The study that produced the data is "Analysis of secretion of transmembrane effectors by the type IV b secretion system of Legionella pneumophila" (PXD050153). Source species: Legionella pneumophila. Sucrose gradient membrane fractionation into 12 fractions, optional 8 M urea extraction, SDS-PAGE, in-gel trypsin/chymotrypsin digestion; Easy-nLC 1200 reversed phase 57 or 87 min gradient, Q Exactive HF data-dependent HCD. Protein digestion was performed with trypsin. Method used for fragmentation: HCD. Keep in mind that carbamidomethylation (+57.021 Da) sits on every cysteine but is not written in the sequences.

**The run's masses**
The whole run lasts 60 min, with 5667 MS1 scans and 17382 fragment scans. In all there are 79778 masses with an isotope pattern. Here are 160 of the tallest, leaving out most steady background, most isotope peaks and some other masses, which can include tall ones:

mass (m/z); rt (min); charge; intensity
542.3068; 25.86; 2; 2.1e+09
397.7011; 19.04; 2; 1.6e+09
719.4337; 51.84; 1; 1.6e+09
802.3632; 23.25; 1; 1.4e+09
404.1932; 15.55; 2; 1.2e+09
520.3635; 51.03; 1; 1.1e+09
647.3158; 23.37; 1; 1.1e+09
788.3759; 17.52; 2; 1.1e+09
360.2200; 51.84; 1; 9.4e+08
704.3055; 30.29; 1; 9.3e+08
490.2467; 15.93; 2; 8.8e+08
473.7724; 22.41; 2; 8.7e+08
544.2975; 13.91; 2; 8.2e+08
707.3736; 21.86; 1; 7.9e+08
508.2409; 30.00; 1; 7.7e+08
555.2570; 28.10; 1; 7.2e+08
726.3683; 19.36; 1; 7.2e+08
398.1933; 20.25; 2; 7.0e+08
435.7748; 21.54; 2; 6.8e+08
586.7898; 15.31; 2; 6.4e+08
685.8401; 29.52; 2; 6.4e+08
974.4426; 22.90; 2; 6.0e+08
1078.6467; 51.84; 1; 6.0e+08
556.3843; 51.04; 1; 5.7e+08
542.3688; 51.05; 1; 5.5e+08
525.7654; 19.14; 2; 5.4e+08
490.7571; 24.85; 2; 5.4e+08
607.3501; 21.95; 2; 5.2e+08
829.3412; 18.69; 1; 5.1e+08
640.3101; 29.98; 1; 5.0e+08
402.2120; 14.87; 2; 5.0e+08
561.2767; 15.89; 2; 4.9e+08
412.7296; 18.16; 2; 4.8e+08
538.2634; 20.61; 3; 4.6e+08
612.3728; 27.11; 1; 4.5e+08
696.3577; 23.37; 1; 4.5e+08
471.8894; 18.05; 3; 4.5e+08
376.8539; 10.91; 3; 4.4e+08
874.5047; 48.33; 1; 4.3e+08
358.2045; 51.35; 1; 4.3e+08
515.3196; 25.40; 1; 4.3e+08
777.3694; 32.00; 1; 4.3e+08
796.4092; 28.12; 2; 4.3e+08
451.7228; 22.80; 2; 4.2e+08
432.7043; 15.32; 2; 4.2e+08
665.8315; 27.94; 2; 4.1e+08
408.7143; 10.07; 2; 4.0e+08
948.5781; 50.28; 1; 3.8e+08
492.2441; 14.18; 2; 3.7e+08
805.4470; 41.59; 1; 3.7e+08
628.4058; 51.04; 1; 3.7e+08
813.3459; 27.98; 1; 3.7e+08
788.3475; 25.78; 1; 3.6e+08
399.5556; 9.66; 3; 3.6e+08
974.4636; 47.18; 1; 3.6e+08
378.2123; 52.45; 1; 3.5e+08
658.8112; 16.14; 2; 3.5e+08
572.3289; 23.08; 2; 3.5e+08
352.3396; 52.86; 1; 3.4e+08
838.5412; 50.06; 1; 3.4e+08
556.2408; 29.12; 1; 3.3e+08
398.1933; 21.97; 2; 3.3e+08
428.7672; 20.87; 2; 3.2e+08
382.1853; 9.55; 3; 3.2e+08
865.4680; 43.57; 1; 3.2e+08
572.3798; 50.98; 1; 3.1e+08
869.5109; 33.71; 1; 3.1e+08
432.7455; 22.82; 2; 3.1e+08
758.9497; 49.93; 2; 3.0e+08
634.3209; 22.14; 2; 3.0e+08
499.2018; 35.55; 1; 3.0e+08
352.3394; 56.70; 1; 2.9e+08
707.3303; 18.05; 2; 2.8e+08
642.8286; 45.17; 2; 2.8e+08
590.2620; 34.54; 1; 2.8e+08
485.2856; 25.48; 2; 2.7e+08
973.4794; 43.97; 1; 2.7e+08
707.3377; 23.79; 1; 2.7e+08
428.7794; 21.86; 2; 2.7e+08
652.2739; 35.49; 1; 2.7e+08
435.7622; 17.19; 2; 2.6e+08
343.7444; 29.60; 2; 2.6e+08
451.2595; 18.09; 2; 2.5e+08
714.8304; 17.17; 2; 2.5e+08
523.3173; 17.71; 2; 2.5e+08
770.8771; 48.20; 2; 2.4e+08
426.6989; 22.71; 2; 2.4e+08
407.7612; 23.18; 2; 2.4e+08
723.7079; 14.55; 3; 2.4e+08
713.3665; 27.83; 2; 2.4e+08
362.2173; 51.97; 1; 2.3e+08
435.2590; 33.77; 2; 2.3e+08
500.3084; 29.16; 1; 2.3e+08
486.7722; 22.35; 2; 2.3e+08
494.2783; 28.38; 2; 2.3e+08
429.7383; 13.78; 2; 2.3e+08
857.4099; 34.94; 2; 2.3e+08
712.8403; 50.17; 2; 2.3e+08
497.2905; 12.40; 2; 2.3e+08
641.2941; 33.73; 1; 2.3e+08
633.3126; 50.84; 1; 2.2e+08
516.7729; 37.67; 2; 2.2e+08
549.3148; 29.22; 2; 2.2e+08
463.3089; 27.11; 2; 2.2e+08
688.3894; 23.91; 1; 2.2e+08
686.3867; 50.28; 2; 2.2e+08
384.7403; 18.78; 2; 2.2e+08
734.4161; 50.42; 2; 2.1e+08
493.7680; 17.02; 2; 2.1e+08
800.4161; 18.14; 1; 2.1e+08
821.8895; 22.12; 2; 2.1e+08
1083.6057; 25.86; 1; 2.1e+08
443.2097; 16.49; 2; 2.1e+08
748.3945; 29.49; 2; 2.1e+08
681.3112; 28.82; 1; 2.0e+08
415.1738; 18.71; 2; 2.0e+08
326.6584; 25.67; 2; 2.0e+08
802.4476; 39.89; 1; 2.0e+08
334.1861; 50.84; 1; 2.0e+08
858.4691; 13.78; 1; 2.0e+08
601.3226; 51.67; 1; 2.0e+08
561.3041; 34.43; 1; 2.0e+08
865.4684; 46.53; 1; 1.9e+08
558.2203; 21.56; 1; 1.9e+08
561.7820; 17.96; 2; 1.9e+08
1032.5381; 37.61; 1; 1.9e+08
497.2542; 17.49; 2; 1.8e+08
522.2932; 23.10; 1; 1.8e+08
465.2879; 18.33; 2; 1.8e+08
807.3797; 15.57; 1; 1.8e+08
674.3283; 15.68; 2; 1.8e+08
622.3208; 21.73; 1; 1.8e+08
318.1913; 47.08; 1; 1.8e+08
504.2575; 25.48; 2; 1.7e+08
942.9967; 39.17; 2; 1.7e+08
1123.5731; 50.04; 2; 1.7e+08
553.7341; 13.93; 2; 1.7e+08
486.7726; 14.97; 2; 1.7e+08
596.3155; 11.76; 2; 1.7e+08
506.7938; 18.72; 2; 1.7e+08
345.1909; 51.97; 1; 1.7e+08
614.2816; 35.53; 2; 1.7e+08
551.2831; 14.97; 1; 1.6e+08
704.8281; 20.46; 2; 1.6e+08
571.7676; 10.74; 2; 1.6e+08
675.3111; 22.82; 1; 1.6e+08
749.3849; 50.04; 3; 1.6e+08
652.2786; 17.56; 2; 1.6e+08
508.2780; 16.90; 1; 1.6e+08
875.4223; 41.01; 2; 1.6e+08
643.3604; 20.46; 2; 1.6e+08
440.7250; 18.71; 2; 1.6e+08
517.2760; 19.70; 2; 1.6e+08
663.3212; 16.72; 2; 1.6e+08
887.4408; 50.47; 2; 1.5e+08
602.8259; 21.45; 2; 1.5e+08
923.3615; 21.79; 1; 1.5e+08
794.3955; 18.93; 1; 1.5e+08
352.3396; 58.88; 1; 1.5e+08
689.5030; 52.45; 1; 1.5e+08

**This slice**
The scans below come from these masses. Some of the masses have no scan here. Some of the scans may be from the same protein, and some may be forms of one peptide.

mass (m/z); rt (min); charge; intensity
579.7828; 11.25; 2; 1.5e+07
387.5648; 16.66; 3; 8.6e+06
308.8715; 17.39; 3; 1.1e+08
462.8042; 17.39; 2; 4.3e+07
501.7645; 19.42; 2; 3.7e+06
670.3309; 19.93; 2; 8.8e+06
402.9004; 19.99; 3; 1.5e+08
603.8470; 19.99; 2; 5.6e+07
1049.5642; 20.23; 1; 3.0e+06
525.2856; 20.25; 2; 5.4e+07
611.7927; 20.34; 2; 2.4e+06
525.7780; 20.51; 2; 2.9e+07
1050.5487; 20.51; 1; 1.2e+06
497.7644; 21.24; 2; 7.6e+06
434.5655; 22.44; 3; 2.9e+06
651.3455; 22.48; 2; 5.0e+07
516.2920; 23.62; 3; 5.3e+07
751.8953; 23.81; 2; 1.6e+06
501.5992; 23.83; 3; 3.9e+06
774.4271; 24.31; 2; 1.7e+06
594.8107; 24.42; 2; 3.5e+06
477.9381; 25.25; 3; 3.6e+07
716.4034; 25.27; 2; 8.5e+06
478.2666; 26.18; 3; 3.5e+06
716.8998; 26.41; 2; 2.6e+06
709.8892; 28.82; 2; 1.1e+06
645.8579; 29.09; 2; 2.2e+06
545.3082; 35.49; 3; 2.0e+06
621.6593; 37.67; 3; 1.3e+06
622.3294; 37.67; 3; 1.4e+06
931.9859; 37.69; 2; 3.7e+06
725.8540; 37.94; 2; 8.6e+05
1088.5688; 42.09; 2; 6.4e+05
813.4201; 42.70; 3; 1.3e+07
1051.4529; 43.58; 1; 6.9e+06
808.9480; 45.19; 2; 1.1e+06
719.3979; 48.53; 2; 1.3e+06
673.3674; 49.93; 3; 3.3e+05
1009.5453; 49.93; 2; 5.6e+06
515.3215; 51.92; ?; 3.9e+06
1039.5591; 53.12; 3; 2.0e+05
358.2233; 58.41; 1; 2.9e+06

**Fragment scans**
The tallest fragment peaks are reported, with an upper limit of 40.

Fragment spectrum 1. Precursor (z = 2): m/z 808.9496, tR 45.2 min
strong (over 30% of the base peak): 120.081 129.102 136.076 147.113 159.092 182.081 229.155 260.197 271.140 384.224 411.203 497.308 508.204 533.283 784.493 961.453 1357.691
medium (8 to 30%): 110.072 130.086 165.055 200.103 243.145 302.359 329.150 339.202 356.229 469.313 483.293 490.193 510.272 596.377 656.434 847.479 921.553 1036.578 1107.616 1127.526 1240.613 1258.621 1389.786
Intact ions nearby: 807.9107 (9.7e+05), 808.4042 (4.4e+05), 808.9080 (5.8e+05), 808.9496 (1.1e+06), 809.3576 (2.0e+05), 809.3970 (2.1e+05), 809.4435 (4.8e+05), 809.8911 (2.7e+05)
Interpreted peaks: 147.113: y1 +K | 260.197: y2 +L | 656.434: y6 | 784.493: y8 +GA | 921.553: y9 +H | 1036.578: y10 +D | 1107.616: y11 +A | 411.203: b3 +(-17.03)-QLW | 510.272: b4 +V | 961.453: b9 | 1258.621: b12 +PSL | 1357.691: b13 +V | 129.102: y1-H2O | 130.086: y1-NH3 | 1127.526: b11-H2O | 1240.613: b12-H2O | 110.072: Imm-H | 159.092: Imm-W
Leading candidate: (-17.03)-QLWVADHGAPSLVLK [90%]

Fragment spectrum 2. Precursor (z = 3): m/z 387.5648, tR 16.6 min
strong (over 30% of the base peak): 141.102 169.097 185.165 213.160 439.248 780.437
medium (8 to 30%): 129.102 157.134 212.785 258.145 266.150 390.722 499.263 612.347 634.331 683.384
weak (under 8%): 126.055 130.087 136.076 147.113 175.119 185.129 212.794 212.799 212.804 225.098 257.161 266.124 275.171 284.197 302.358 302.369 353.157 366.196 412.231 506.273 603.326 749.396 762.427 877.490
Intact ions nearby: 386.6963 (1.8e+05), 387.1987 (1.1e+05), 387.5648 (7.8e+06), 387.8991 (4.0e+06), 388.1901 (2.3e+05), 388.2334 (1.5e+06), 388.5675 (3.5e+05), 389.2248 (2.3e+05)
Interpreted peaks: 147.113: y1 +K | 275.171: y2 +Q | 412.231: y3 +H | 499.263: y4 +S | 612.347: y5 +I | 683.384: y6 +A | 780.437: y7 +P | 390.722: y7++ | 877.490: y8 +P | 439.248: y8++ | 213.160: b2 +VL | 284.197: b3 +A | 129.102: y1-H2O | 130.087: y1-NH3 | 257.161: y2-H2O | 258.145: y2-NH3 | 762.427: y7-H2O | 185.165: a2 | 141.102: int AP-CO | 157.134: int LA-CO | 169.097: int AP | 185.129: int LA | 225.098: int SH | 266.124: int HQ | 266.150: int APP | 353.157: int SHQ | 506.273: int PAISH | 603.326: int PPAISH | 634.331: int PAISHQ
Leading candidate: VLAPPAISHQK [50%]; alternatively VLAPPALSHQK [50%]
The sequence fits with Ile and with Leu.

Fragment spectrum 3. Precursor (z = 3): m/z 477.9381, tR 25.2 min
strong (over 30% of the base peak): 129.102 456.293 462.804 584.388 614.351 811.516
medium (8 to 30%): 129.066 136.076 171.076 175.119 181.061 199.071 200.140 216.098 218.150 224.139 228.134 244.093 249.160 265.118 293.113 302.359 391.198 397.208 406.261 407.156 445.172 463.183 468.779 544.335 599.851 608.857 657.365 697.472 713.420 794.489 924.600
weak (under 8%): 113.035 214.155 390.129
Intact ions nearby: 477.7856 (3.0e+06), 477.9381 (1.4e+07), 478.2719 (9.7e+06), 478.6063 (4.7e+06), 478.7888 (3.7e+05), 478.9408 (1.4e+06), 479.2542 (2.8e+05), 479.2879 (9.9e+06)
Interpreted peaks: 175.119: y1 +R | 456.293: y4 +PAI | 584.388: y5 +K | 697.472: y6 +I | 811.516: y7 +N | 406.261: y7++ | 924.600: y8 +L | 462.804: y8++ | 544.335: y9++ +Y | 608.857: y10++ +E | 216.098: b2 +TN | 794.489: y7-NH3 | 599.851: y10-H2O++ | 657.365: y11-NH3++ | 199.071: b2-NH3 | 200.140: int LN-CO | 228.134: int LN | 244.093: int NE | 265.118: int EY-CO | 293.113: int EY | 391.198: int YLN | 407.156: int NEY | 136.076: Imm-Y
Leading candidate: TNEYLNIKPAIR [99%]

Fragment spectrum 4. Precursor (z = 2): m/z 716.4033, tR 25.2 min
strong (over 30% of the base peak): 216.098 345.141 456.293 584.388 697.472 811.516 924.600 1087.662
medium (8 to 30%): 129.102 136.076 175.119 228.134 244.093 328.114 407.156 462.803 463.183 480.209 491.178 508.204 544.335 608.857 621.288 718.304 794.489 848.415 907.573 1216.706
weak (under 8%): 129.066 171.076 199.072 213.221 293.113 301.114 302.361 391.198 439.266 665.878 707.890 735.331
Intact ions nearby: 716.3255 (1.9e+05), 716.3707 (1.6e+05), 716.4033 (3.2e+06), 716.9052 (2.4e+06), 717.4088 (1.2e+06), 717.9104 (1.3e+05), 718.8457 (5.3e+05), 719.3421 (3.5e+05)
The same neutral mass as scan 3, at another charge and at about the same time. The peaks in common include that scan's y4, y5, y6, y7, y8, y8++, y9++ and y10++.
Interpreted peaks: 175.119: y1 +R | 456.293: y4 +PAI | 584.388: y5 +K | 697.472: y6 +I | 811.516: y7 +N | 924.600: y8 +L | 462.803: y8++ | 1087.662: y9 +Y | 544.335: y9++ | 1216.706: y10 +E | 608.857: y10++ | 665.878: y11++ +N | 216.098: b2 +TN | 345.141: b3 +E | 508.204: b4 +Y | 621.288: b5 +L | 735.331: b6 +N | 848.415: b7 +I | 439.266: y4-NH3 | 794.489: y7-NH3 | 907.573: y8-NH3 | 199.072: b2-NH3 | 328.114: b3-NH3 | 491.178: b4-NH3 | 718.304: b6-NH3 | 480.209: a4 | 707.890: precursor-NH3++ | 228.134: int LN | 244.093: int NE | 293.113: int EY | 391.198: int YLN | 407.156: int NEY | 136.076: Imm-Y
Leading candidate: TNEYLNIKPAIR [99%]

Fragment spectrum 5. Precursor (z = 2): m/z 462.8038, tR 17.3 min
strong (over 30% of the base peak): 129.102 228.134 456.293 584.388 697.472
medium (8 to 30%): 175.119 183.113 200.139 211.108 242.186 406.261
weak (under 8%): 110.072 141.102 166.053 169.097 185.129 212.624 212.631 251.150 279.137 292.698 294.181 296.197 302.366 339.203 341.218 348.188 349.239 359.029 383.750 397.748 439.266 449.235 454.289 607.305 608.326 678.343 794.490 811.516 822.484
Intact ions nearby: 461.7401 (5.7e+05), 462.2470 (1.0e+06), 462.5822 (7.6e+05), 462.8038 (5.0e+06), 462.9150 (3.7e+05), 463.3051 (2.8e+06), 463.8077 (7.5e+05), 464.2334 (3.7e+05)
Relative to scan 4, the neutral mass is about 507.20 Da lighter. The peaks in common include that scan's y1, y4, y5, y6 and y7. Moved by the same mass: scan 4's b6 to 228.134 (b2 here), b7 to 341.218 (b3 here).
Interpreted peaks: 175.119: y1 +R | 456.293: y4 +PAI | 584.388: y5 +K | 292.698: y5++ | 697.472: y6 +I | 349.239: y6++ | 811.516: y7 +N | 406.261: y7++ | 228.134: b2 +LN | 341.218: b3 +I | 439.266: y4-NH3 | 794.490: y7-NH3 | 397.748: y7-NH3++ | 211.108: b2-NH3 | 200.139: a2 | 454.289: precursor-NH3++ | 141.102: int PA-CO | 169.097: int PA | 185.129: int AI | 242.186: int IK
Leading candidate: LNIKPAIR [99%]

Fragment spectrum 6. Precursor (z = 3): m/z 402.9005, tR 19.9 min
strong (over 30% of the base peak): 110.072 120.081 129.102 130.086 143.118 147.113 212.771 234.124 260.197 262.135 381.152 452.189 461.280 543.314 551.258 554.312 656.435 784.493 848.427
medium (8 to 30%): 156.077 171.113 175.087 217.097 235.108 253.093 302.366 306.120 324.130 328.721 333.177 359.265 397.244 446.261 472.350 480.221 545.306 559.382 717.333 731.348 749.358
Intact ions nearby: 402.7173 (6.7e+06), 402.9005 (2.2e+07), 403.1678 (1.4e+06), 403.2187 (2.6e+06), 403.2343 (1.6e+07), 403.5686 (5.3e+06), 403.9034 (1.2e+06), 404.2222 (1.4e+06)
Compared with scan 1, this peptide measures about 410.20 Da lighter. The peaks in common include scan 1's y1, y2, y6 and y8. Shifted by that mass: that scan's b9 to 551.258 (b6 here), b12 to 848.427 (b9 here).
Interpreted peaks: 147.113: y1 +K | 260.197: y2 +L | 359.265: y3 +V | 472.350: y4 +L | 559.382: y5 +S | 656.435: y6 +P | 328.721: y6++ | 784.493: y8 +GA | 461.280: y9++ +H | 554.312: y11++ +AD | 171.113: b2 +VA | 480.221: b5 +DHG | 551.258: b6 +A | 848.427: b9 +PSL | 129.102: y1-H2O | 130.086: y1-NH3 | 545.306: y11-H2O++ | 717.333: b8-H2O | 143.118: a2 | 253.093: int DH | 324.130: int ADH | 381.152: int ADHG | 397.244: int PSLV | 110.072: Imm-H
Leading candidate: VADHGAPSLVLK [99%]

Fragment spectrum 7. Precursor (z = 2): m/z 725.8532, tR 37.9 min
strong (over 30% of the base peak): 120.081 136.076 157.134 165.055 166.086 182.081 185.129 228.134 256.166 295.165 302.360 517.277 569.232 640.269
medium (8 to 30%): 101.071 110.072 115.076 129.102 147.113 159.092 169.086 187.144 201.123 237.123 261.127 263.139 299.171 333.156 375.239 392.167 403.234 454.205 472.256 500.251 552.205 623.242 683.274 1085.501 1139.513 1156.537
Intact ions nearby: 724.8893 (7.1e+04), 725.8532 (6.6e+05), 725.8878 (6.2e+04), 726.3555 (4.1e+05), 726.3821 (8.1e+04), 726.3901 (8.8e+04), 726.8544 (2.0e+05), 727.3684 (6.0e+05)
Interpreted peaks: 182.081: y1 +Y | 295.165: y2 +L | 185.129: b2 +AL | 256.166: b3 +A | 403.234: b4 +F | 517.277: b5 +N | 1085.501: b10 | 1156.537: b11 +A | 500.251: b5-NH3 | 1139.513: b11-NH3 | 157.134: a2 | 375.239: a4 | 333.156: int AFN | 454.205: int PNNQ | 569.232: int PNNQD | 640.269: int PNNQDA | 101.071: Imm-Q | 120.081: Imm-F | 136.076: Imm-Y
Leading candidate: ALAFNPNNQDALY [99%]

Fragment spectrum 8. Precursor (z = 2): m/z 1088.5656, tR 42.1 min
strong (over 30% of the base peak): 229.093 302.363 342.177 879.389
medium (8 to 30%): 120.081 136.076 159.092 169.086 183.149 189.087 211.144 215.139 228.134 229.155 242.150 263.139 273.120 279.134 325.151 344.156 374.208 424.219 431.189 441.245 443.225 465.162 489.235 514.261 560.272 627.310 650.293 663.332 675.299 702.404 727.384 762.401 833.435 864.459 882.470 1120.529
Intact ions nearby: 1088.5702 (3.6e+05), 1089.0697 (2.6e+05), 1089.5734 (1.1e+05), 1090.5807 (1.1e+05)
Interpreted peaks: 663.332: y7 | 762.401: y8 +V | 833.435: y9 +A | 229.093: b2 +NN | 342.177: b3 +I | 441.245: b4 +V | 882.470: b9 | 215.139: y2-H2O | 325.151: b3-NH3 | 424.219: b4-NH3 | 864.459: b9-H2O | 228.134: int AVG | 242.150: int VAA | 273.120: int GTN | 344.156: int GTNA | 136.076: Imm-Y
Leading candidate: NNIVSGPTVAAGYVAVGTNASTL [90%]

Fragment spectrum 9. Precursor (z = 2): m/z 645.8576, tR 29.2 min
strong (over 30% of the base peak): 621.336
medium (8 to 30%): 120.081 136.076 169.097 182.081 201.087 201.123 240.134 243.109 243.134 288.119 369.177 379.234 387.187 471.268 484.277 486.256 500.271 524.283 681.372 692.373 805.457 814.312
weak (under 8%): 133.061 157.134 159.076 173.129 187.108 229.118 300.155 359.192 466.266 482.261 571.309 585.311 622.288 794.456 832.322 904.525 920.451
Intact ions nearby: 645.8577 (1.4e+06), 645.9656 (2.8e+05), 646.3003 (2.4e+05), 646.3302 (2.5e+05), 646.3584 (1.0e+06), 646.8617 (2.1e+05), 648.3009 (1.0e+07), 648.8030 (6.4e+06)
Interpreted peaks: 243.109: y2 +SH | 524.283: y5 +PAI | 621.336: y6 +P | 692.373: y7 +A | 805.457: y8 +L | 904.525: y9 +V | 187.108: b2 +VS | 387.187: b4 +AE | 486.256: b5 +V | 169.097: b2-H2O | 240.134: b3-H2O | 369.177: b4-H2O | 359.192: a4 | 159.076: int SA | 173.129: int IS-CO | 201.087: int AE | 201.123: int IS | 229.118: int EV | 288.119: int SAE | 300.155: int AEV | 379.234: int LAPP | 466.266: int PPAIS
Leading candidate: VSAEVLAPPAISH [50%]; alternatively VSAEVLAPPALSH [50%]
The sequence fits with Ile and with Leu.

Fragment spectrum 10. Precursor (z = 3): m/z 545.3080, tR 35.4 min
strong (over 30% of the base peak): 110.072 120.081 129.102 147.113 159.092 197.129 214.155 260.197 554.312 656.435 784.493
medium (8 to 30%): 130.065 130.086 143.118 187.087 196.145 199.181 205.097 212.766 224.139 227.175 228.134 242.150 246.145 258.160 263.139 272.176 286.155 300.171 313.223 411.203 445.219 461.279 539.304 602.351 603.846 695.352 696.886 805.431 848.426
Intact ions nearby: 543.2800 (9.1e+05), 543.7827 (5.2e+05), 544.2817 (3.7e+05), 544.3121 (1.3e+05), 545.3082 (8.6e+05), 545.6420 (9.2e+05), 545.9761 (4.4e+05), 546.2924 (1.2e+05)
Relative to scan 1, the neutral mass is about 17.02 Da heavier. Recurring here: scan 1's y1, y2, y6 and y8.
Interpreted peaks: 147.113: y1 +K | 260.197: y2 +L | 656.435: y6 | 784.493: y8 +GA | 461.279: y9++ +H | 554.312: y11++ +AD | 603.846: y12++ +V | 696.886: y13++ +W | 242.150: b2 +QL | 129.102: y1-H2O | 130.086: y1-NH3 | 224.139: b2-H2O | 411.203: b3-NH3 | 695.352: b6-H2O | 445.219: b8-H2O++ | 214.155: a2 | 539.304: precursor-H2O+++ | 258.160: int WV-CO | 272.176: int LW-CO | 286.155: int WV | 300.171: int LW | 110.072: Imm-H | 159.092: Imm-W
Leading candidate: QLWVADHGAPSLVLK [99%]

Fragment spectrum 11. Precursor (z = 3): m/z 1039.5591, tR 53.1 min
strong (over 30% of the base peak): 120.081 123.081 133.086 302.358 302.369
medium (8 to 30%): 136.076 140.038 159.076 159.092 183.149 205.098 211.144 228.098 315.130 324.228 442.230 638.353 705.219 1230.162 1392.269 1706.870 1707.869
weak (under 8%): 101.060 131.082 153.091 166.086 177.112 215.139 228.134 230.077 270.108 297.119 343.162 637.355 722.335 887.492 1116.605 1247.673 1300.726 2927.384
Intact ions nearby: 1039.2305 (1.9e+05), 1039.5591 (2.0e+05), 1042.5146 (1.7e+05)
Interpreted peaks: 887.492: y8 | 1300.726: y12 | 1706.870: y16 | 1392.269: y26++ | 159.076: b2 +AS | 228.098: b3-H2O | 315.130: b4-H2O | 638.353: b7-H2O | 131.082: a2 | 120.081: Imm-F | 1707.869: y16 iso1
Leading candidate: ASSSPIIVDDLVLVGFSDGKLDALELQTGR with an M+1 precursor [60%]; alternatively something else [40%]

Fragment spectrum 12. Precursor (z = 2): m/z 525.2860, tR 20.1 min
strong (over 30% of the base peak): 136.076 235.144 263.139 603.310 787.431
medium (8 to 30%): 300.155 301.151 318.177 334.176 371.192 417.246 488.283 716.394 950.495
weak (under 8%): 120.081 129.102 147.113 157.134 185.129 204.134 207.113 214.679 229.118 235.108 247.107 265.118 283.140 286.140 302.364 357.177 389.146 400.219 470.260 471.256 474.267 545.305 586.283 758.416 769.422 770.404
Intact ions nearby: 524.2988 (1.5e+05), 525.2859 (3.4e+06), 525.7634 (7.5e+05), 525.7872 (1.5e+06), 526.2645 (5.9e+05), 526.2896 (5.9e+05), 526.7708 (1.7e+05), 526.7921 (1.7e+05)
Interpreted peaks: 147.113: y1 +K | 204.134: y2 +G | 318.177: y3 +N | 417.246: y4 +V | 488.283: y5 +A | 603.310: y6 +D | 716.394: y7 +I | 787.431: y8 +A | 950.495: y9 +Y | 263.139: b2 +VY | 334.176: b3 +A | 129.102: y1-H2O | 301.151: y3-NH3 | 400.219: y4-NH3 | 471.256: y5-NH3 | 586.283: y6-NH3 | 769.422: y8-H2O | 770.404: y8-NH3 | 235.144: a2 | 157.134: int AI-CO | 185.129: int AI | 207.113: int YA-CO | 229.118: int ID | 235.108: int YA | 286.140: int DAV | 300.155: int AID | 371.192: int AIDA | 136.076: Imm-Y
Leading candidate: VYAIDAVNGK [99%]

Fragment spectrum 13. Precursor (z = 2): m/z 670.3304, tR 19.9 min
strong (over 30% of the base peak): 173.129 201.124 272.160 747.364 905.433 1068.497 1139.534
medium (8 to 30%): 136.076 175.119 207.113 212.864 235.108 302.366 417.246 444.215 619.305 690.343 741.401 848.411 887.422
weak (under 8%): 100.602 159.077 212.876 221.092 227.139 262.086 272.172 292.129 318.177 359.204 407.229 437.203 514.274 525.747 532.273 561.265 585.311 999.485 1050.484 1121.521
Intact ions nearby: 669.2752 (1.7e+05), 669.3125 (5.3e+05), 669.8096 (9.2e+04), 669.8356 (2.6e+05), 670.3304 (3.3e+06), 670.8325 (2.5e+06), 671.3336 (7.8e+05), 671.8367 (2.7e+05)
Interpreted peaks: 175.119: y1 +R | 318.177: y2 +E(+14.02) | 417.246: y3 +V | 532.273: y4 +D | 619.305: y5 +S | 690.343: y6 +A | 747.364: y7 +G | 848.411: y8 +T | 905.433: y9 +G | 1068.497: y10 +Y | 1139.534: y11 +A | 201.124: b2 +SI | 272.160: b3 +A | 887.422: y9-H2O | 444.215: y9-H2O++ | 1050.484: y10-H2O | 525.747: y10-H2O++ | 1121.521: y11-H2O | 561.265: y11-H2O++ | 173.129: a2 | 159.077: int GT | 207.113: int AY-CO | 221.092: int YG | 235.108: int AY | 292.129: int AYG | 136.076: Imm-Y
Leading candidate: SIAYGTGASDVE(+14.02)R [90%]

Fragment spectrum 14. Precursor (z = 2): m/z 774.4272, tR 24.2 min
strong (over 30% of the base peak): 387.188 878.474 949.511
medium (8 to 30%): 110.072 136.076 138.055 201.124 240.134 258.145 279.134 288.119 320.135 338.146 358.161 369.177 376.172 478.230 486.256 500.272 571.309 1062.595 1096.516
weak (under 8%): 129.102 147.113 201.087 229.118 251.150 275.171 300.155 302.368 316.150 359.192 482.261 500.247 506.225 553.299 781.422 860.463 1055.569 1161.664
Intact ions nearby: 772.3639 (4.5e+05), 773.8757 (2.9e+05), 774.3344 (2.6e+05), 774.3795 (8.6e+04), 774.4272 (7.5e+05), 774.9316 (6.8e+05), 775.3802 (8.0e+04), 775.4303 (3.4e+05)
Interpreted peaks: 147.113: y1 +K | 500.247: y4 +SHQ(+0.98) | 781.422: y7 +PAI | 878.474: y8 +P | 949.511: y9 +A | 1062.595: y10 +L | 1161.664: y11 +V | 258.145: b3 +VSA | 387.188: b4 +E | 486.256: b5 +V | 129.102: y1-H2O | 860.463: y8-H2O | 240.134: b3-H2O | 369.177: b4-H2O | 359.192: a4 | 201.087: int AE | 201.124: int IS | 229.118: int EV | 288.119: int SAE | 300.155: int AEV | 110.072: Imm-H
Leading candidate: VSAEVLAPPAISHQ(+0.98)K [35%]; alternatively VSAEVLAPPALSHQ(+0.98)K [35%]; alternatively something else [30%]
The sequence fits with Ile and with Leu.

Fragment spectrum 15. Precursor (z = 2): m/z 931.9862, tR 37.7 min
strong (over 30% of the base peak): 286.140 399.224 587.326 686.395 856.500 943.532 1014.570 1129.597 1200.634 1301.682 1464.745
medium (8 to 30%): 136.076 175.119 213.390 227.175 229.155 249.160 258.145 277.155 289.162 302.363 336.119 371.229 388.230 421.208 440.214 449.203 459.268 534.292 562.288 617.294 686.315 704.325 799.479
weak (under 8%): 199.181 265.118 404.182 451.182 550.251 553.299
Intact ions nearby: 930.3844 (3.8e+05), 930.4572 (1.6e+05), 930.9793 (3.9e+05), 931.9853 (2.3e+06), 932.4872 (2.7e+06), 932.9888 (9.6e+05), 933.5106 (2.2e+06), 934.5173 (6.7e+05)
Interpreted peaks: 175.119: y1 +R | 289.162: y2 +N | 388.230: y3 +V | 459.268: y4 +A | 587.326: y5 +Q | 686.395: y6 +V | 799.479: y7 +L | 856.500: y8 +G | 943.532: y9 +S | 1014.570: y10 +A | 1129.597: y11 +D | 1200.634: y12 +A | 1301.682: y13 +T | 1464.745: y14 +Y | 286.140: b3 +GDI | 399.224: b4 +I | 562.288: b5 +Y | 258.145: a3 | 371.229: a4 | 534.292: a5 | 199.181: int II-CO | 227.175: int II | 249.160: int IY-CO | 265.118: int YT | 277.155: int IY | 451.182: int YTAD | 136.076: Imm-Y
Leading candidate: GDIIYTADASGLVQAVNR [99%]

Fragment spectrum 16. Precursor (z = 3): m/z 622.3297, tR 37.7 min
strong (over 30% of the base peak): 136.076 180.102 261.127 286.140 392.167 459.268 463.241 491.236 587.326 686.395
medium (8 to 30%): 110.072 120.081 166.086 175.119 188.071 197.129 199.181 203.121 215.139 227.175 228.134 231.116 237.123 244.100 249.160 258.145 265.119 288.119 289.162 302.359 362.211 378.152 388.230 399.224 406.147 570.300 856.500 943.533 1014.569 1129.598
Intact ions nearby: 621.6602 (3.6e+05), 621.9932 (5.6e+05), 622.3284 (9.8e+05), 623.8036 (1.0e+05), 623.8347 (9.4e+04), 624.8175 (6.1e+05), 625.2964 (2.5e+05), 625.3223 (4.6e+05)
Interpreted peaks: 175.119: y1 +R | 289.162: y2 +N | 388.230: y3 +V | 459.268: y4 +A | 587.326: y5 +Q | 686.395: y6 +V | 856.500: y8 +GL | 943.533: y9 +S | 1014.569: y10 +A | 1129.598: y11 +D | 286.140: b3 +GDI | 399.224: b4 +I | 570.300: y5-NH3 | 258.145: a3 | 199.181: int II-CO | 227.175: int II | 228.134: int VQ | 237.123: int YT-CO | 265.119: int YT | 288.119: int TAD | 136.076: Imm-Y
Leading candidate: GDIIYTADASGLVQAVNR with an M+2 precursor [99%]

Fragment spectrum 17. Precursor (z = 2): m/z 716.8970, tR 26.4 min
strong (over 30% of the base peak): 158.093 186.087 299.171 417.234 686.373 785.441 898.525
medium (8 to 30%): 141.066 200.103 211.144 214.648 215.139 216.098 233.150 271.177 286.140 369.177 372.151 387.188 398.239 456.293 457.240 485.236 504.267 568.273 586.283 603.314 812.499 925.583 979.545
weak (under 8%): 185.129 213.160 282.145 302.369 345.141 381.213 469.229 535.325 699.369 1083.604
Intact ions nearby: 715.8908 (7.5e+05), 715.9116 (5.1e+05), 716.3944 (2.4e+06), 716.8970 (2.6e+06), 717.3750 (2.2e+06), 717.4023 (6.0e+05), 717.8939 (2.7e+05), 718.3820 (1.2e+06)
Against scan 3, the neutral mass is about 0.99 Da heavier. Recurring here: scan 3's b2 and y4. Moved by the same mass: scan 3's y7 to 812.499, y8 to 925.583.
Interpreted peaks: 456.293: y4 | 812.499: y7 +N(+0.98)IK | 925.583: y8 +L | 216.098: b2 +TN | 345.141: b3 +E | 158.093: y1-NH3 | 271.177: y2-NH3 | 398.239: y7-NH3++
Leading candidate: TNEYLN(+0.98)IKPAIR [55%]; alternatively something else [45%]

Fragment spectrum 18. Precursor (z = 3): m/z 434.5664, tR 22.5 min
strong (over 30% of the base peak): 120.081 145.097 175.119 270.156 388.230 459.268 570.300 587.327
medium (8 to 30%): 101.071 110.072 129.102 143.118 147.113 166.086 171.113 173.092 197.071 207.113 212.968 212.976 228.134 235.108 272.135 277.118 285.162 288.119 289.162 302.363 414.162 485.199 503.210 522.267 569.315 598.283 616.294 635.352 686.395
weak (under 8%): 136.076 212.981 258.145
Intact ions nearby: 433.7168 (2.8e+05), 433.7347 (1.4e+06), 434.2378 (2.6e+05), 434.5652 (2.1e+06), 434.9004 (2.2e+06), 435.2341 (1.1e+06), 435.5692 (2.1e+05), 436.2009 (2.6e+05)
Compared with scan 15, this peptide measures about 561.28 Da lighter. Recurring here: that scan's y1, y2, y3, y4, y5 and y6.
Interpreted peaks: 175.119: y1 +R | 289.162: y2 +N | 388.230: y3 +V | 459.268: y4 +A | 587.327: y5 +Q | 686.395: y6 +V | 173.092: b2 +TA | 288.119: b3 +D | 503.210: b6 +ASG | 616.294: b7 +L | 272.135: y2-NH3 | 570.300: y5-NH3 | 485.199: b6-H2O | 598.283: b7-H2O | 145.097: a2 | 143.118: int GL-CO | 171.113: int GL | 228.134: int VQ | 258.145: int SGL | 101.071: Imm-Q
Leading candidate: TADASGLVQAVNR [99%]

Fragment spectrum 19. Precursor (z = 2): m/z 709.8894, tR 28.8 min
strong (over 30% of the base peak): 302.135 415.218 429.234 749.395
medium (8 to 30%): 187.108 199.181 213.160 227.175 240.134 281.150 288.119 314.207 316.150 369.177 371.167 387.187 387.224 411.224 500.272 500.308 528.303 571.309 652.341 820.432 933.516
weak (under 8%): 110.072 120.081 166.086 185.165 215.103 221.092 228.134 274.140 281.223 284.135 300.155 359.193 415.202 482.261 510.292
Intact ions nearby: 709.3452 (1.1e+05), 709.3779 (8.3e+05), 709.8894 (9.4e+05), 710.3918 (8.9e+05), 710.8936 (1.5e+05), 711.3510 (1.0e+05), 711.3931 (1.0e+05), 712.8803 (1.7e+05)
Interpreted peaks: 284.135: y2 +HQ | 371.167: y3 +S | 652.341: y6 +PAI | 749.395: y7 +P | 820.432: y8 +A | 933.516: y9 +L | 187.108: b2 +VS | 387.187: b4 +AE | 240.134: b3-H2O | 369.177: b4-H2O | 359.193: a4 | 288.119: int SAE | 300.155: int AEV | 110.072: Imm-H
Leading candidate: VSAEVLAPPAISHQ [50%]; alternatively VSAEVLAPPALSHQ [50%]
The sequence fits with Ile and with Leu.

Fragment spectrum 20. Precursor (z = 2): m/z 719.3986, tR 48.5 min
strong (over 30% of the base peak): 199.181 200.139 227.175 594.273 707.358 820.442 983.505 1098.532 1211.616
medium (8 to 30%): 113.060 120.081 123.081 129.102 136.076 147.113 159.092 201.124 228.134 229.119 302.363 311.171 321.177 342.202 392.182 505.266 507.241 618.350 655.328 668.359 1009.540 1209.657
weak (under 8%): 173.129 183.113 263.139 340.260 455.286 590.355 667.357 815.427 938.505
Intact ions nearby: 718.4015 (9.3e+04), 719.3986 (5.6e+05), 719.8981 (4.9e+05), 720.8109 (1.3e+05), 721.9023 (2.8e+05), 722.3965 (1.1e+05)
Interpreted peaks: 147.113: y1 +K | 321.177: y3 +SS | 507.241: y5 +GE | 594.273: y6 +S | 707.358: y7 +L | 820.442: y8 +L | 983.505: y9 +Y | 1098.532: y10 +D | 1211.616: y11 +I | 227.175: b2 +LL | 340.260: b3 +I | 455.286: b4 +D | 618.350: b5 +Y | 129.102: y1-H2O | 199.181: a2 | 590.355: a5 | 173.129: int LS-CO | 183.113: int LS-H2O | 201.124: int LS | 229.119: int ID | 342.202: int LID | 392.182: int IDY | 505.266: int LIDY | 136.076: Imm-Y
Leading candidate: LLIDYLLSGESSK [99%]

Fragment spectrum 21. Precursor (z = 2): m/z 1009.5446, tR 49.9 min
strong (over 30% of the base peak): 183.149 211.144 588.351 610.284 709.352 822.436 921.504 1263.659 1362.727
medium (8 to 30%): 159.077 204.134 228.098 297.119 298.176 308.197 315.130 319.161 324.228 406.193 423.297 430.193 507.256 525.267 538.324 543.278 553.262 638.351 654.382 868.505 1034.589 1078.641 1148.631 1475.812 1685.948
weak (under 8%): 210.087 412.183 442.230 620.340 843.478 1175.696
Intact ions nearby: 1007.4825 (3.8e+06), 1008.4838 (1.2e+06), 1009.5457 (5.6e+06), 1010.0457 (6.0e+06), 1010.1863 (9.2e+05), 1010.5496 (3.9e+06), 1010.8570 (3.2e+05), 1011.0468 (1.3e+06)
Interpreted peaks: 204.134: y2 +GK | 319.161: y3 +D | 406.193: y4 +S | 553.262: y5 +F | 610.284: y6 +G | 709.352: y7 +V | 822.436: y8 +L | 921.504: y9 +V | 1034.589: y10 +L | 1148.631: y11 +N | 1263.659: y12 +D | 1362.727: y13 +V | 1475.812: y14 +I | 1685.948: y16 +PI | 843.478: y16++ | 159.077: b2 +AS | 430.193: b5 +SSP | 543.278: b6 +I | 228.098: b3-H2O | 315.130: b4-H2O | 412.183: b5-H2O | 525.267: b6-H2O | 638.351: b7-H2O | 183.149: int PI-CO | 211.144: int PI | 298.176: int SPI | 324.228: int PII | 423.297: int PIIV | 442.230: int IVDN | 538.324: int PIIVD
Leading candidate: ASSSPIIVDNLVLVGFSDGK [99%]

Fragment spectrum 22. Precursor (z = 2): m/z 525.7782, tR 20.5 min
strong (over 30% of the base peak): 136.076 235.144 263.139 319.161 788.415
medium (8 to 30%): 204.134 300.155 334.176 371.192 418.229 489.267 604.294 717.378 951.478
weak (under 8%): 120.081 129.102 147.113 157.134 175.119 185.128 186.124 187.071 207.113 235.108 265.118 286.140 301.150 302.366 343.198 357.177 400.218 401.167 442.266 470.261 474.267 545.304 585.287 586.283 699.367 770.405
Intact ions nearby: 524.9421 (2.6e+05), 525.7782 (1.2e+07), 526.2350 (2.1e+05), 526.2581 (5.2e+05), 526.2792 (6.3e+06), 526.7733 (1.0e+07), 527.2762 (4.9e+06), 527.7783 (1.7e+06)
Relative to scan 12, the neutral mass is about 0.98 Da heavier. Recurring here: that scan's b2, b3, y1 and y2. Moved by the same mass: that scan's y3 to 319.161, y4 to 418.229, y5 to 489.267, y6 to 604.294, y7 to 717.378.
Interpreted peaks: 147.113: y1 +K | 204.134: y2 +G | 319.161: y3 +N(+0.98) | 418.229: y4 +V | 489.267: y5 +A | 604.294: y6 +D | 717.378: y7 +I | 788.415: y8 +A | 951.478: y9 +Y | 263.139: b2 +VY | 334.176: b3 +A | 129.102: y1-H2O | 186.124: y2-H2O | 301.150: y3-H2O | 400.218: y4-H2O | 586.283: y6-H2O | 699.367: y7-H2O | 770.405: y8-H2O | 235.144: a2 | 157.134: int AI-CO | 185.128: int AI | 187.071: int DA | 207.113: int YA-CO | 235.108: int YA | 286.140: int DAV | 300.155: int AID | 371.192: int AIDA | 401.167: int DAVN(+0.98) | 136.076: Imm-Y
Leading candidate: VYAIDAVN(+0.98)GK [99%]

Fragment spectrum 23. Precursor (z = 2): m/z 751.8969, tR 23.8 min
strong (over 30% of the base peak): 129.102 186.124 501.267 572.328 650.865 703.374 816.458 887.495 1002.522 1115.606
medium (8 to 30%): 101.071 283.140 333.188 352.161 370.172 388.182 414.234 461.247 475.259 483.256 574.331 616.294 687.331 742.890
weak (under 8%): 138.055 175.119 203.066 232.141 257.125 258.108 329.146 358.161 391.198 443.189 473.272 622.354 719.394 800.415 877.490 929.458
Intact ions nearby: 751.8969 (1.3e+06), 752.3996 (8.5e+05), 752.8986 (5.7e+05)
Interpreted peaks: 175.119: y1 +R | 232.141: y2 +G | 333.188: y3 +T | 461.247: y4 +Q | 574.331: y5 +L | 703.374: y6 +E | 816.458: y7 +L | 887.495: y8 +A | 1002.522: y9 +D | 1115.606: y10 +L | 622.354: y11++ +K | 650.865: y12++ +G | 203.066: b2 +SD | 388.182: b4 +GK | 501.267: b5 +L | 616.294: b6 +D | 687.331: b7 +A | 800.415: b8 +L | 929.458: b9 +E | 370.172: b4-H2O | 483.256: b5-H2O | 473.272: a5 | 742.890: precursor-H2O++ | 186.124: int GK | 414.234: int DGKL | 101.071: Imm-Q
Leading candidate: SDGKLDALELQTGR [99%]

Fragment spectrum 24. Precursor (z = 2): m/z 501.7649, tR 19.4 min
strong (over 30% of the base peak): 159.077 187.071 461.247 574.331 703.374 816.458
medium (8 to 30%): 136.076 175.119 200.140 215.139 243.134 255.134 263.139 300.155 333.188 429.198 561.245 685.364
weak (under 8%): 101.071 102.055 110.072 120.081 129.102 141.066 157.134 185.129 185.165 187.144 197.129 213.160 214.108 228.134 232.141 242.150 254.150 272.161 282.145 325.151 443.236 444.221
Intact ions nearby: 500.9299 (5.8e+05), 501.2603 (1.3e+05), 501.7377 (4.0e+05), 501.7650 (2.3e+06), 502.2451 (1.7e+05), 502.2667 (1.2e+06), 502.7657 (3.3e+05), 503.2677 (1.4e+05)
Compared with scan 23, the neutral mass is about 500.26 Da lighter. The peaks in common include scan 23's y1, y2, y3, y4, y5, y6 and y7. Shifted by that mass: scan 23's b7 to 187.071 (b2 here), b8 to 300.155 (b3 here), b9 to 429.198 (b4 here).
Interpreted peaks: 175.119: y1 +R | 232.141: y2 +G | 333.188: y3 +T | 461.247: y4 +Q | 574.331: y5 +L | 703.374: y6 +E | 816.458: y7 +L | 187.071: b2 +DA | 300.155: b3 +L | 429.198: b4 +E | 443.236: y4-H2O | 444.221: y4-NH3 | 685.364: y6-H2O | 282.145: b3-H2O | 159.077: a2 | 272.161: a3 | 157.134: int AL-CO | 185.129: int AL | 215.139: int LE-CO | 242.150: int LQ | 243.134: int LE | 101.071: Imm-Q | 102.055: Imm-E
Leading candidate: DALELQTGR [99%]

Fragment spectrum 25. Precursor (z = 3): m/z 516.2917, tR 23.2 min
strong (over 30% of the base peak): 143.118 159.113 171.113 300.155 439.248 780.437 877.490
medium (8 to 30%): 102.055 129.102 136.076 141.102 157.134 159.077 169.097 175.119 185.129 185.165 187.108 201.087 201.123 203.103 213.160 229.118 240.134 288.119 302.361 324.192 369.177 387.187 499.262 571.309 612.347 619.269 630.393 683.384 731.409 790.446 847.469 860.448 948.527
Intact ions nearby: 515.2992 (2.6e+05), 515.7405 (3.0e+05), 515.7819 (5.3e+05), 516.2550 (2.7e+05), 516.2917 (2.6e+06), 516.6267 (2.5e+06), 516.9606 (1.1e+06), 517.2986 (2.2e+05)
Interpreted peaks: 499.262: y4 | 612.347: y5 +I | 683.384: y6 +A | 780.437: y7 +P | 877.490: y8 +P | 439.248: y8++ | 948.527: y9 +A | 187.108: b2 +VS | 387.187: b4 +AE | 129.102: y1-H2O | 169.097: b2-H2O | 240.134: b3-H2O | 369.177: b4-H2O | 159.113: a2 | 157.134: int LA-CO | 159.077: int SA | 185.129: int LA | 185.165: int VL-CO | 201.087: int AE | 201.123: int IS | 213.160: int VL | 229.118: int EV | 288.119: int SAE | 300.155: int AEV | 102.055: Imm-E
Leading candidate: VSAEVLAPPAISHQK [65%]; alternatively VSAEVLAPPALSHQK [35%]
The sequence fits with Ile and with Leu.

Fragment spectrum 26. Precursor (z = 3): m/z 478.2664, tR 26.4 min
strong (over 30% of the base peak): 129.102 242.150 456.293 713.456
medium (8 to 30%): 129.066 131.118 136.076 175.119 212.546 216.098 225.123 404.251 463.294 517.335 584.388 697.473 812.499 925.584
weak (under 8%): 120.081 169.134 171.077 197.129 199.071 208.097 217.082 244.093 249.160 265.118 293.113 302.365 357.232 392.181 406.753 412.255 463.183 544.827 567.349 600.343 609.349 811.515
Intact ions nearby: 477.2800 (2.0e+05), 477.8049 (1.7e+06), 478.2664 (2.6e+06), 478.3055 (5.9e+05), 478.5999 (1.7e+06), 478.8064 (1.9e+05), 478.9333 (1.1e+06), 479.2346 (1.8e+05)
Against scan 3, the neutral mass is about 0.98 Da heavier. Recurring here: scan 3's b2, y1, y4, y5 and y6. Shifted by that mass, divided by the ion's charge: scan 3's y7 to 812.499, y7++ to 406.753, y8 to 925.584, y8++ to 463.294, y9++ to 544.827.
Interpreted peaks: 175.119: y1 +R | 456.293: y4 +PAI | 584.388: y5 +K | 697.473: y6 +I | 812.499: y7 +N(+0.98) | 406.753: y7++ | 925.584: y8 +L | 463.294: y8++ | 544.827: y9++ +Y | 609.349: y10++ +E | 216.098: b2 +TN | 600.343: y10-H2O++ | 199.071: b2-NH3 | 392.181: int YLN(+0.98) | 136.076: Imm-Y
Leading candidate: TNEYLN(+0.98)IKPAIR [99%]

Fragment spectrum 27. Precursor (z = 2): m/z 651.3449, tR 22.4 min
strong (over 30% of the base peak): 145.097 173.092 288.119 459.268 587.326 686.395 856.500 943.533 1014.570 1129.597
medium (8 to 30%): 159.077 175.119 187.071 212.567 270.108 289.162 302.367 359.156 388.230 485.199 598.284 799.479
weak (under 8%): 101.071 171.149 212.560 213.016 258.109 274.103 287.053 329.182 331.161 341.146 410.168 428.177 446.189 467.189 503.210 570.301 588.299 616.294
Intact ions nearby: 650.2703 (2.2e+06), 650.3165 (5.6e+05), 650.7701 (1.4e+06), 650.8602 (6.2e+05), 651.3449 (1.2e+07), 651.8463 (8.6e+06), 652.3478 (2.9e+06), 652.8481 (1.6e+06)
The same neutral mass as scan 18, at another charge and at about the same time. Recurring here: scan 18's b6, b7, y1, y2, y3, y4, y5 and y6.
Interpreted peaks: 175.119: y1 +R | 289.162: y2 +N | 388.230: y3 +V | 459.268: y4 +A | 587.326: y5 +Q | 686.395: y6 +V | 799.479: y7 +L | 856.500: y8 +G | 943.533: y9 +S | 1014.570: y10 +A | 1129.597: y11 +D | 173.092: b2 +TA | 288.119: b3 +D | 359.156: b4 +A | 446.189: b5 +S | 503.210: b6 +G | 616.294: b7 +L | 570.301: y5-NH3 | 270.108: b3-H2O | 341.146: b4-H2O | 428.177: b5-H2O | 485.199: b6-H2O | 598.284: b7-H2O | 145.097: a2 | 331.161: a4 | 588.299: a7 | 159.077: int AS | 187.071: int AD | 258.109: int ADA | 274.103: int DAS | 329.182: int ASGL | 101.071: Imm-Q
Leading candidate: TADASGLVQAVNR [99%]

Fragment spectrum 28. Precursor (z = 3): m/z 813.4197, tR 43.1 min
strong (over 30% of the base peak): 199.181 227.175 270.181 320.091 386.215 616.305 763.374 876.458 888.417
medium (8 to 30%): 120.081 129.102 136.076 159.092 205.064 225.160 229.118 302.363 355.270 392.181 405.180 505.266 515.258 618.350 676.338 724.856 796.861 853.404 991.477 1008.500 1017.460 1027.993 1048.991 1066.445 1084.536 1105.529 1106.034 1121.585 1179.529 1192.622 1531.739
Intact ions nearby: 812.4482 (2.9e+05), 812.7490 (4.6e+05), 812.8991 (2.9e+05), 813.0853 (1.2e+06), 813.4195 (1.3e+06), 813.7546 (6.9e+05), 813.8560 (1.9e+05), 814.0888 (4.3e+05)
Interpreted peaks: 676.338: y7 | 888.417: y9 +PD | 1017.460: y10 +E | 796.861: y16++ | 853.404: y17++ +L | 991.477: y19++ +YL | 1048.991: y20++ +D | 1105.529: y21++ +I | 227.175: b2 +LL | 618.350: b5 +IDY | 386.215: y4-H2O | 1008.500: b19-NH3++ | 199.181: a2 | 392.181: int IDY | 505.266: int LIDY | 136.076: Imm-Y | 1106.034: y21++ iso1
Leading candidate: LLIDYLLSGESSKEPDSQGAGTR with an M+2 precursor [90%]

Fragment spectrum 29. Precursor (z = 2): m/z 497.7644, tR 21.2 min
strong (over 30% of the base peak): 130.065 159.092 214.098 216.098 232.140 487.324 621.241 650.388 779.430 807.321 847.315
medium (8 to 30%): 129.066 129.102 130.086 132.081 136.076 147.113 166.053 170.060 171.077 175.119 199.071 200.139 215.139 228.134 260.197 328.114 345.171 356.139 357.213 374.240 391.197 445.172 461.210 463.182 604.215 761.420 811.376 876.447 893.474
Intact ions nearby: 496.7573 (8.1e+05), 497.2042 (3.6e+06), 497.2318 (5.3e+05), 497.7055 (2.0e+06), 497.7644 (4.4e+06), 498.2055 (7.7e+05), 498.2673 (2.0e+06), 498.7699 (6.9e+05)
Relative to scan 4, this peptide measures about 437.28 Da lighter. Shared peaks include scan 4's b2. Moved by the same mass: that scan's y5 to 147.113 (y1 here), y6 to 260.197 (y2 here), y7 to 374.240 (y3 here), y8 to 487.324 (y4 here), y9 to 650.388 (y5 here).
Interpreted peaks: 147.113: y1 +K | 260.197: y2 +I | 374.240: y3 +N | 487.324: y4 +L | 650.388: y5 +Y | 779.430: y6 +E | 893.474: y7 +N | 216.098: b2 +TN | 129.102: y1-H2O | 130.086: y1-NH3 | 357.213: y3-NH3 | 761.420: y6-H2O | 876.447: y7-NH3 | 199.071: b2-NH3 | 328.114: b3-NH3 | 391.197: int YLN | 136.076: Imm-Y
Leading candidate: TNEYLNIK [99%]

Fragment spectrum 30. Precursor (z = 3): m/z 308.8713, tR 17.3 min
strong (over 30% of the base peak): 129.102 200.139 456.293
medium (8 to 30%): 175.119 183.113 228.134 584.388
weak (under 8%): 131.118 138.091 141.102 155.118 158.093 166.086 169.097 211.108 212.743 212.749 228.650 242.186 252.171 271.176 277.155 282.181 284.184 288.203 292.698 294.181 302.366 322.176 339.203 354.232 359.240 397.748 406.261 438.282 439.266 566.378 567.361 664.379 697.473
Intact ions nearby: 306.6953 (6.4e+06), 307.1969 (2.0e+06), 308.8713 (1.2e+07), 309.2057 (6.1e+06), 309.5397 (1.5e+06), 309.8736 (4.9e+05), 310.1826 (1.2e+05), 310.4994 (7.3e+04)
The same neutral mass as scan 5, in a different charge state and at about the same time. The peaks in common include scan 5's b2, y1, y4, y5, y5++, y6 and y7++.
Interpreted peaks: 175.119: y1 +R | 288.203: y2 +I | 359.240: y3 +A | 456.293: y4 +P | 228.650: y4++ | 584.388: y5 +K | 292.698: y5++ | 697.473: y6 +I | 406.261: y7++ +N | 228.134: b2 +LN | 158.093: y1-NH3 | 271.176: y2-NH3 | 438.282: y4-H2O | 439.266: y4-NH3 | 567.361: y5-NH3 | 284.184: y5-NH3++ | 397.748: y7-NH3++ | 211.108: b2-NH3 | 200.139: a2 | 141.102: int PA-CO | 169.097: int PA | 242.186: int IK | 282.181: int PAI
Leading candidate: LNIKPAIR [99%]

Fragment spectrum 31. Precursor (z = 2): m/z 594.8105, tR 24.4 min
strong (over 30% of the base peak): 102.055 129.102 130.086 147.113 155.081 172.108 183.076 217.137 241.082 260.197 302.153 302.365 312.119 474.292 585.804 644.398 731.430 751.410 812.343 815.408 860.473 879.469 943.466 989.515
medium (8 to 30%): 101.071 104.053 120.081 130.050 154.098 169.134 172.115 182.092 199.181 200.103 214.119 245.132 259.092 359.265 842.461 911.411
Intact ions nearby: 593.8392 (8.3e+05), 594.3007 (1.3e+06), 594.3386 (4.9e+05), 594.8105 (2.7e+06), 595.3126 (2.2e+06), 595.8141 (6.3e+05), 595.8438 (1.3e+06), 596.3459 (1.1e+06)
Interpreted peaks: 147.113: y1 +K | 260.197: y2 +L | 359.265: y3 +V | 474.292: y4 +D | 644.398: y6 +GL | 731.430: y7 +S | 860.473: y8 +E | 989.515: y9 +E | 200.103: b2 +QA | 129.102: y1-H2O | 130.086: y1-NH3 | 842.461: y8-H2O | 182.092: b2-H2O | 183.076: b2-NH3 | 312.119: b3-NH3 | 812.343: b8-H2O | 911.411: b9-H2O | 101.071: a1 | 172.108: a2 | 585.804: precursor-H2O++ | 241.082: int EE-H2O | 259.092: int EE | 102.055: Imm-E
Leading candidate: QAEESGLDVLK [99%]

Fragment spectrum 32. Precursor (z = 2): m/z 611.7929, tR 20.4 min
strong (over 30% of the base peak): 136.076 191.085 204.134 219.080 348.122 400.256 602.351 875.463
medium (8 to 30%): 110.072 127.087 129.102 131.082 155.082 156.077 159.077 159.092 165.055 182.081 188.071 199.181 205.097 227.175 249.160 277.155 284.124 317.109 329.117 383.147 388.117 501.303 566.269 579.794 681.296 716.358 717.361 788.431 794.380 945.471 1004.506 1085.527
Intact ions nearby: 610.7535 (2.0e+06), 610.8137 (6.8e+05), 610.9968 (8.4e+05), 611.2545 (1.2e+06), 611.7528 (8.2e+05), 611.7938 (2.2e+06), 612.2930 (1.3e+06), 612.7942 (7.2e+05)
Interpreted peaks: 204.134: y2 +GK | 400.256: y4 +PV | 501.303: y5 +T | 602.351: y6 +T | 788.431: y7 +W | 875.463: y8 +S | 1004.506: y9 +Q(+0.98) | 219.080: b2 +M(+15.99)A | 348.122: b3 +Q(+0.98) | 129.102: y1-H2O | 155.082: b2-CH4SO | 284.124: b3-CH4SO | 191.085: a2 | 579.794: precursor-CH4SO++ | 159.092: Imm-W
Leading candidate: M(+15.99)AQ(+0.98)SWTTPVGK [99%]

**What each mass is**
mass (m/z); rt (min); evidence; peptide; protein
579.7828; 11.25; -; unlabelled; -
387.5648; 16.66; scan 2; VLAPPAISHQK (I or L uncertain); bamB
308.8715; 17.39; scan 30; LNIKPAIR; bamB
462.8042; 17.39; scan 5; LNIKPAIR; bamB
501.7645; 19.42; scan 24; DALELQTGR; bamB
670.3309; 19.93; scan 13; SIAYGTGASDVE(+14.02)R; bamB
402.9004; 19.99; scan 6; VADHGAPSLVLK; bamB
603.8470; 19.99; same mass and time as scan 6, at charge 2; VADHGAPSLVLK; bamB
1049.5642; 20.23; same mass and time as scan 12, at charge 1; VYAIDAVNGK; bamB
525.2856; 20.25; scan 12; VYAIDAVNGK; bamB
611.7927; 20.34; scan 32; M(+15.99)AQ(+0.98)SWTTPVGK; bamB
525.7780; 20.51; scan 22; VYAIDAVN(+0.98)GK; bamB
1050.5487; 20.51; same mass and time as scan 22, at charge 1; VYAIDAVN(+0.98)GK; bamB
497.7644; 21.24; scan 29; TNEYLNIK; bamB
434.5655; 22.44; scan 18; TADASGLVQAVNR; bamB
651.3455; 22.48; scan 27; TADASGLVQAVNR; bamB
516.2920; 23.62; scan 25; VSAEVLAPPAISHQK (I or L uncertain); bamB
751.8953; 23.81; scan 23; SDGKLDALELQTGR; bamB
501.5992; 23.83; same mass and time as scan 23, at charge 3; SDGKLDALELQTGR; bamB
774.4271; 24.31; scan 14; VSAEVLAPPAISHQ(+0.98)K (only a guess); bamB, if the peptide is right
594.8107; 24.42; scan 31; QAEESGLDVLK; Acyl-CoA desaturase (A0AAN5T0T0)
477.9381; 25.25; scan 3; TNEYLNIKPAIR; bamB
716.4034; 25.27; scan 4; TNEYLNIKPAIR; bamB
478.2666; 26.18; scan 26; TNEYLN(+0.98)IKPAIR; bamB
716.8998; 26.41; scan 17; TNEYLN(+0.98)IKPAIR (uncertain); bamB, if the peptide is right
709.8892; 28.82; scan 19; VSAEVLAPPAISHQ (I or L uncertain); bamB
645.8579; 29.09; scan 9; VSAEVLAPPAISH (I or L uncertain); bamB
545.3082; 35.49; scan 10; QLWVADHGAPSLVLK; bamB
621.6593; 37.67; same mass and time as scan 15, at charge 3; GDIIYTADASGLVQAVNR; a variant or close relative of bamB
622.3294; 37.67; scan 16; GDIIYTADASGLVQAVNR with an M+2 precursor; a variant or close relative of bamB
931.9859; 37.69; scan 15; GDIIYTADASGLVQAVNR; a variant or close relative of bamB
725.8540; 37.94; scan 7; ALAFNPNNQDALY; Tetratricopeptide repeat protein (A0AAN5KRP0)
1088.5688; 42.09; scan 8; NNIVSGPTVAAGYVAVGTNASTL; bamB
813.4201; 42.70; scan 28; LLIDYLLSGESSKEPDSQGAGTR with an M+2 precursor; dotZ
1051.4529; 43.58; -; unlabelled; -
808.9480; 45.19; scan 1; (-17.03)-QLWVADHGAPSLVLK; bamB
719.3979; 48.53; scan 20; LLIDYLLSGESSK; dotZ
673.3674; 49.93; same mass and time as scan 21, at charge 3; ASSSPIIVDNLVLVGFSDGK; a variant or close relative of bamB
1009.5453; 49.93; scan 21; ASSSPIIVDNLVLVGFSDGK; a variant or close relative of bamB
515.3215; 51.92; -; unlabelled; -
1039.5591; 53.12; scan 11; ASSSPIIVDDLVLVGFSDGKLDALELQTGR with an M+1 precursor (uncertain); bamB, if the peptide is right
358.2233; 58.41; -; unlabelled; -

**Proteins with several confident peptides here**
- Scans 1, 2, 3, 4, 5, 6, 8, 9, 10, 12, 13, 15, 16, 18, 19, 21, 22, 23, 24, 25, 26, 27, 29, 30 and 32: 18 peptides of Outer membrane protein assembly factor BamB (bamB, Q5X521) or of its close relatives. Scans 11, 14 and 17 may belong here too.
- Scans 20 and 28: 2 peptides of Type 4 apparatus protein DotZ (dotZ, Q5ZV91). These scans cover residues 79-101 of its 294 residues.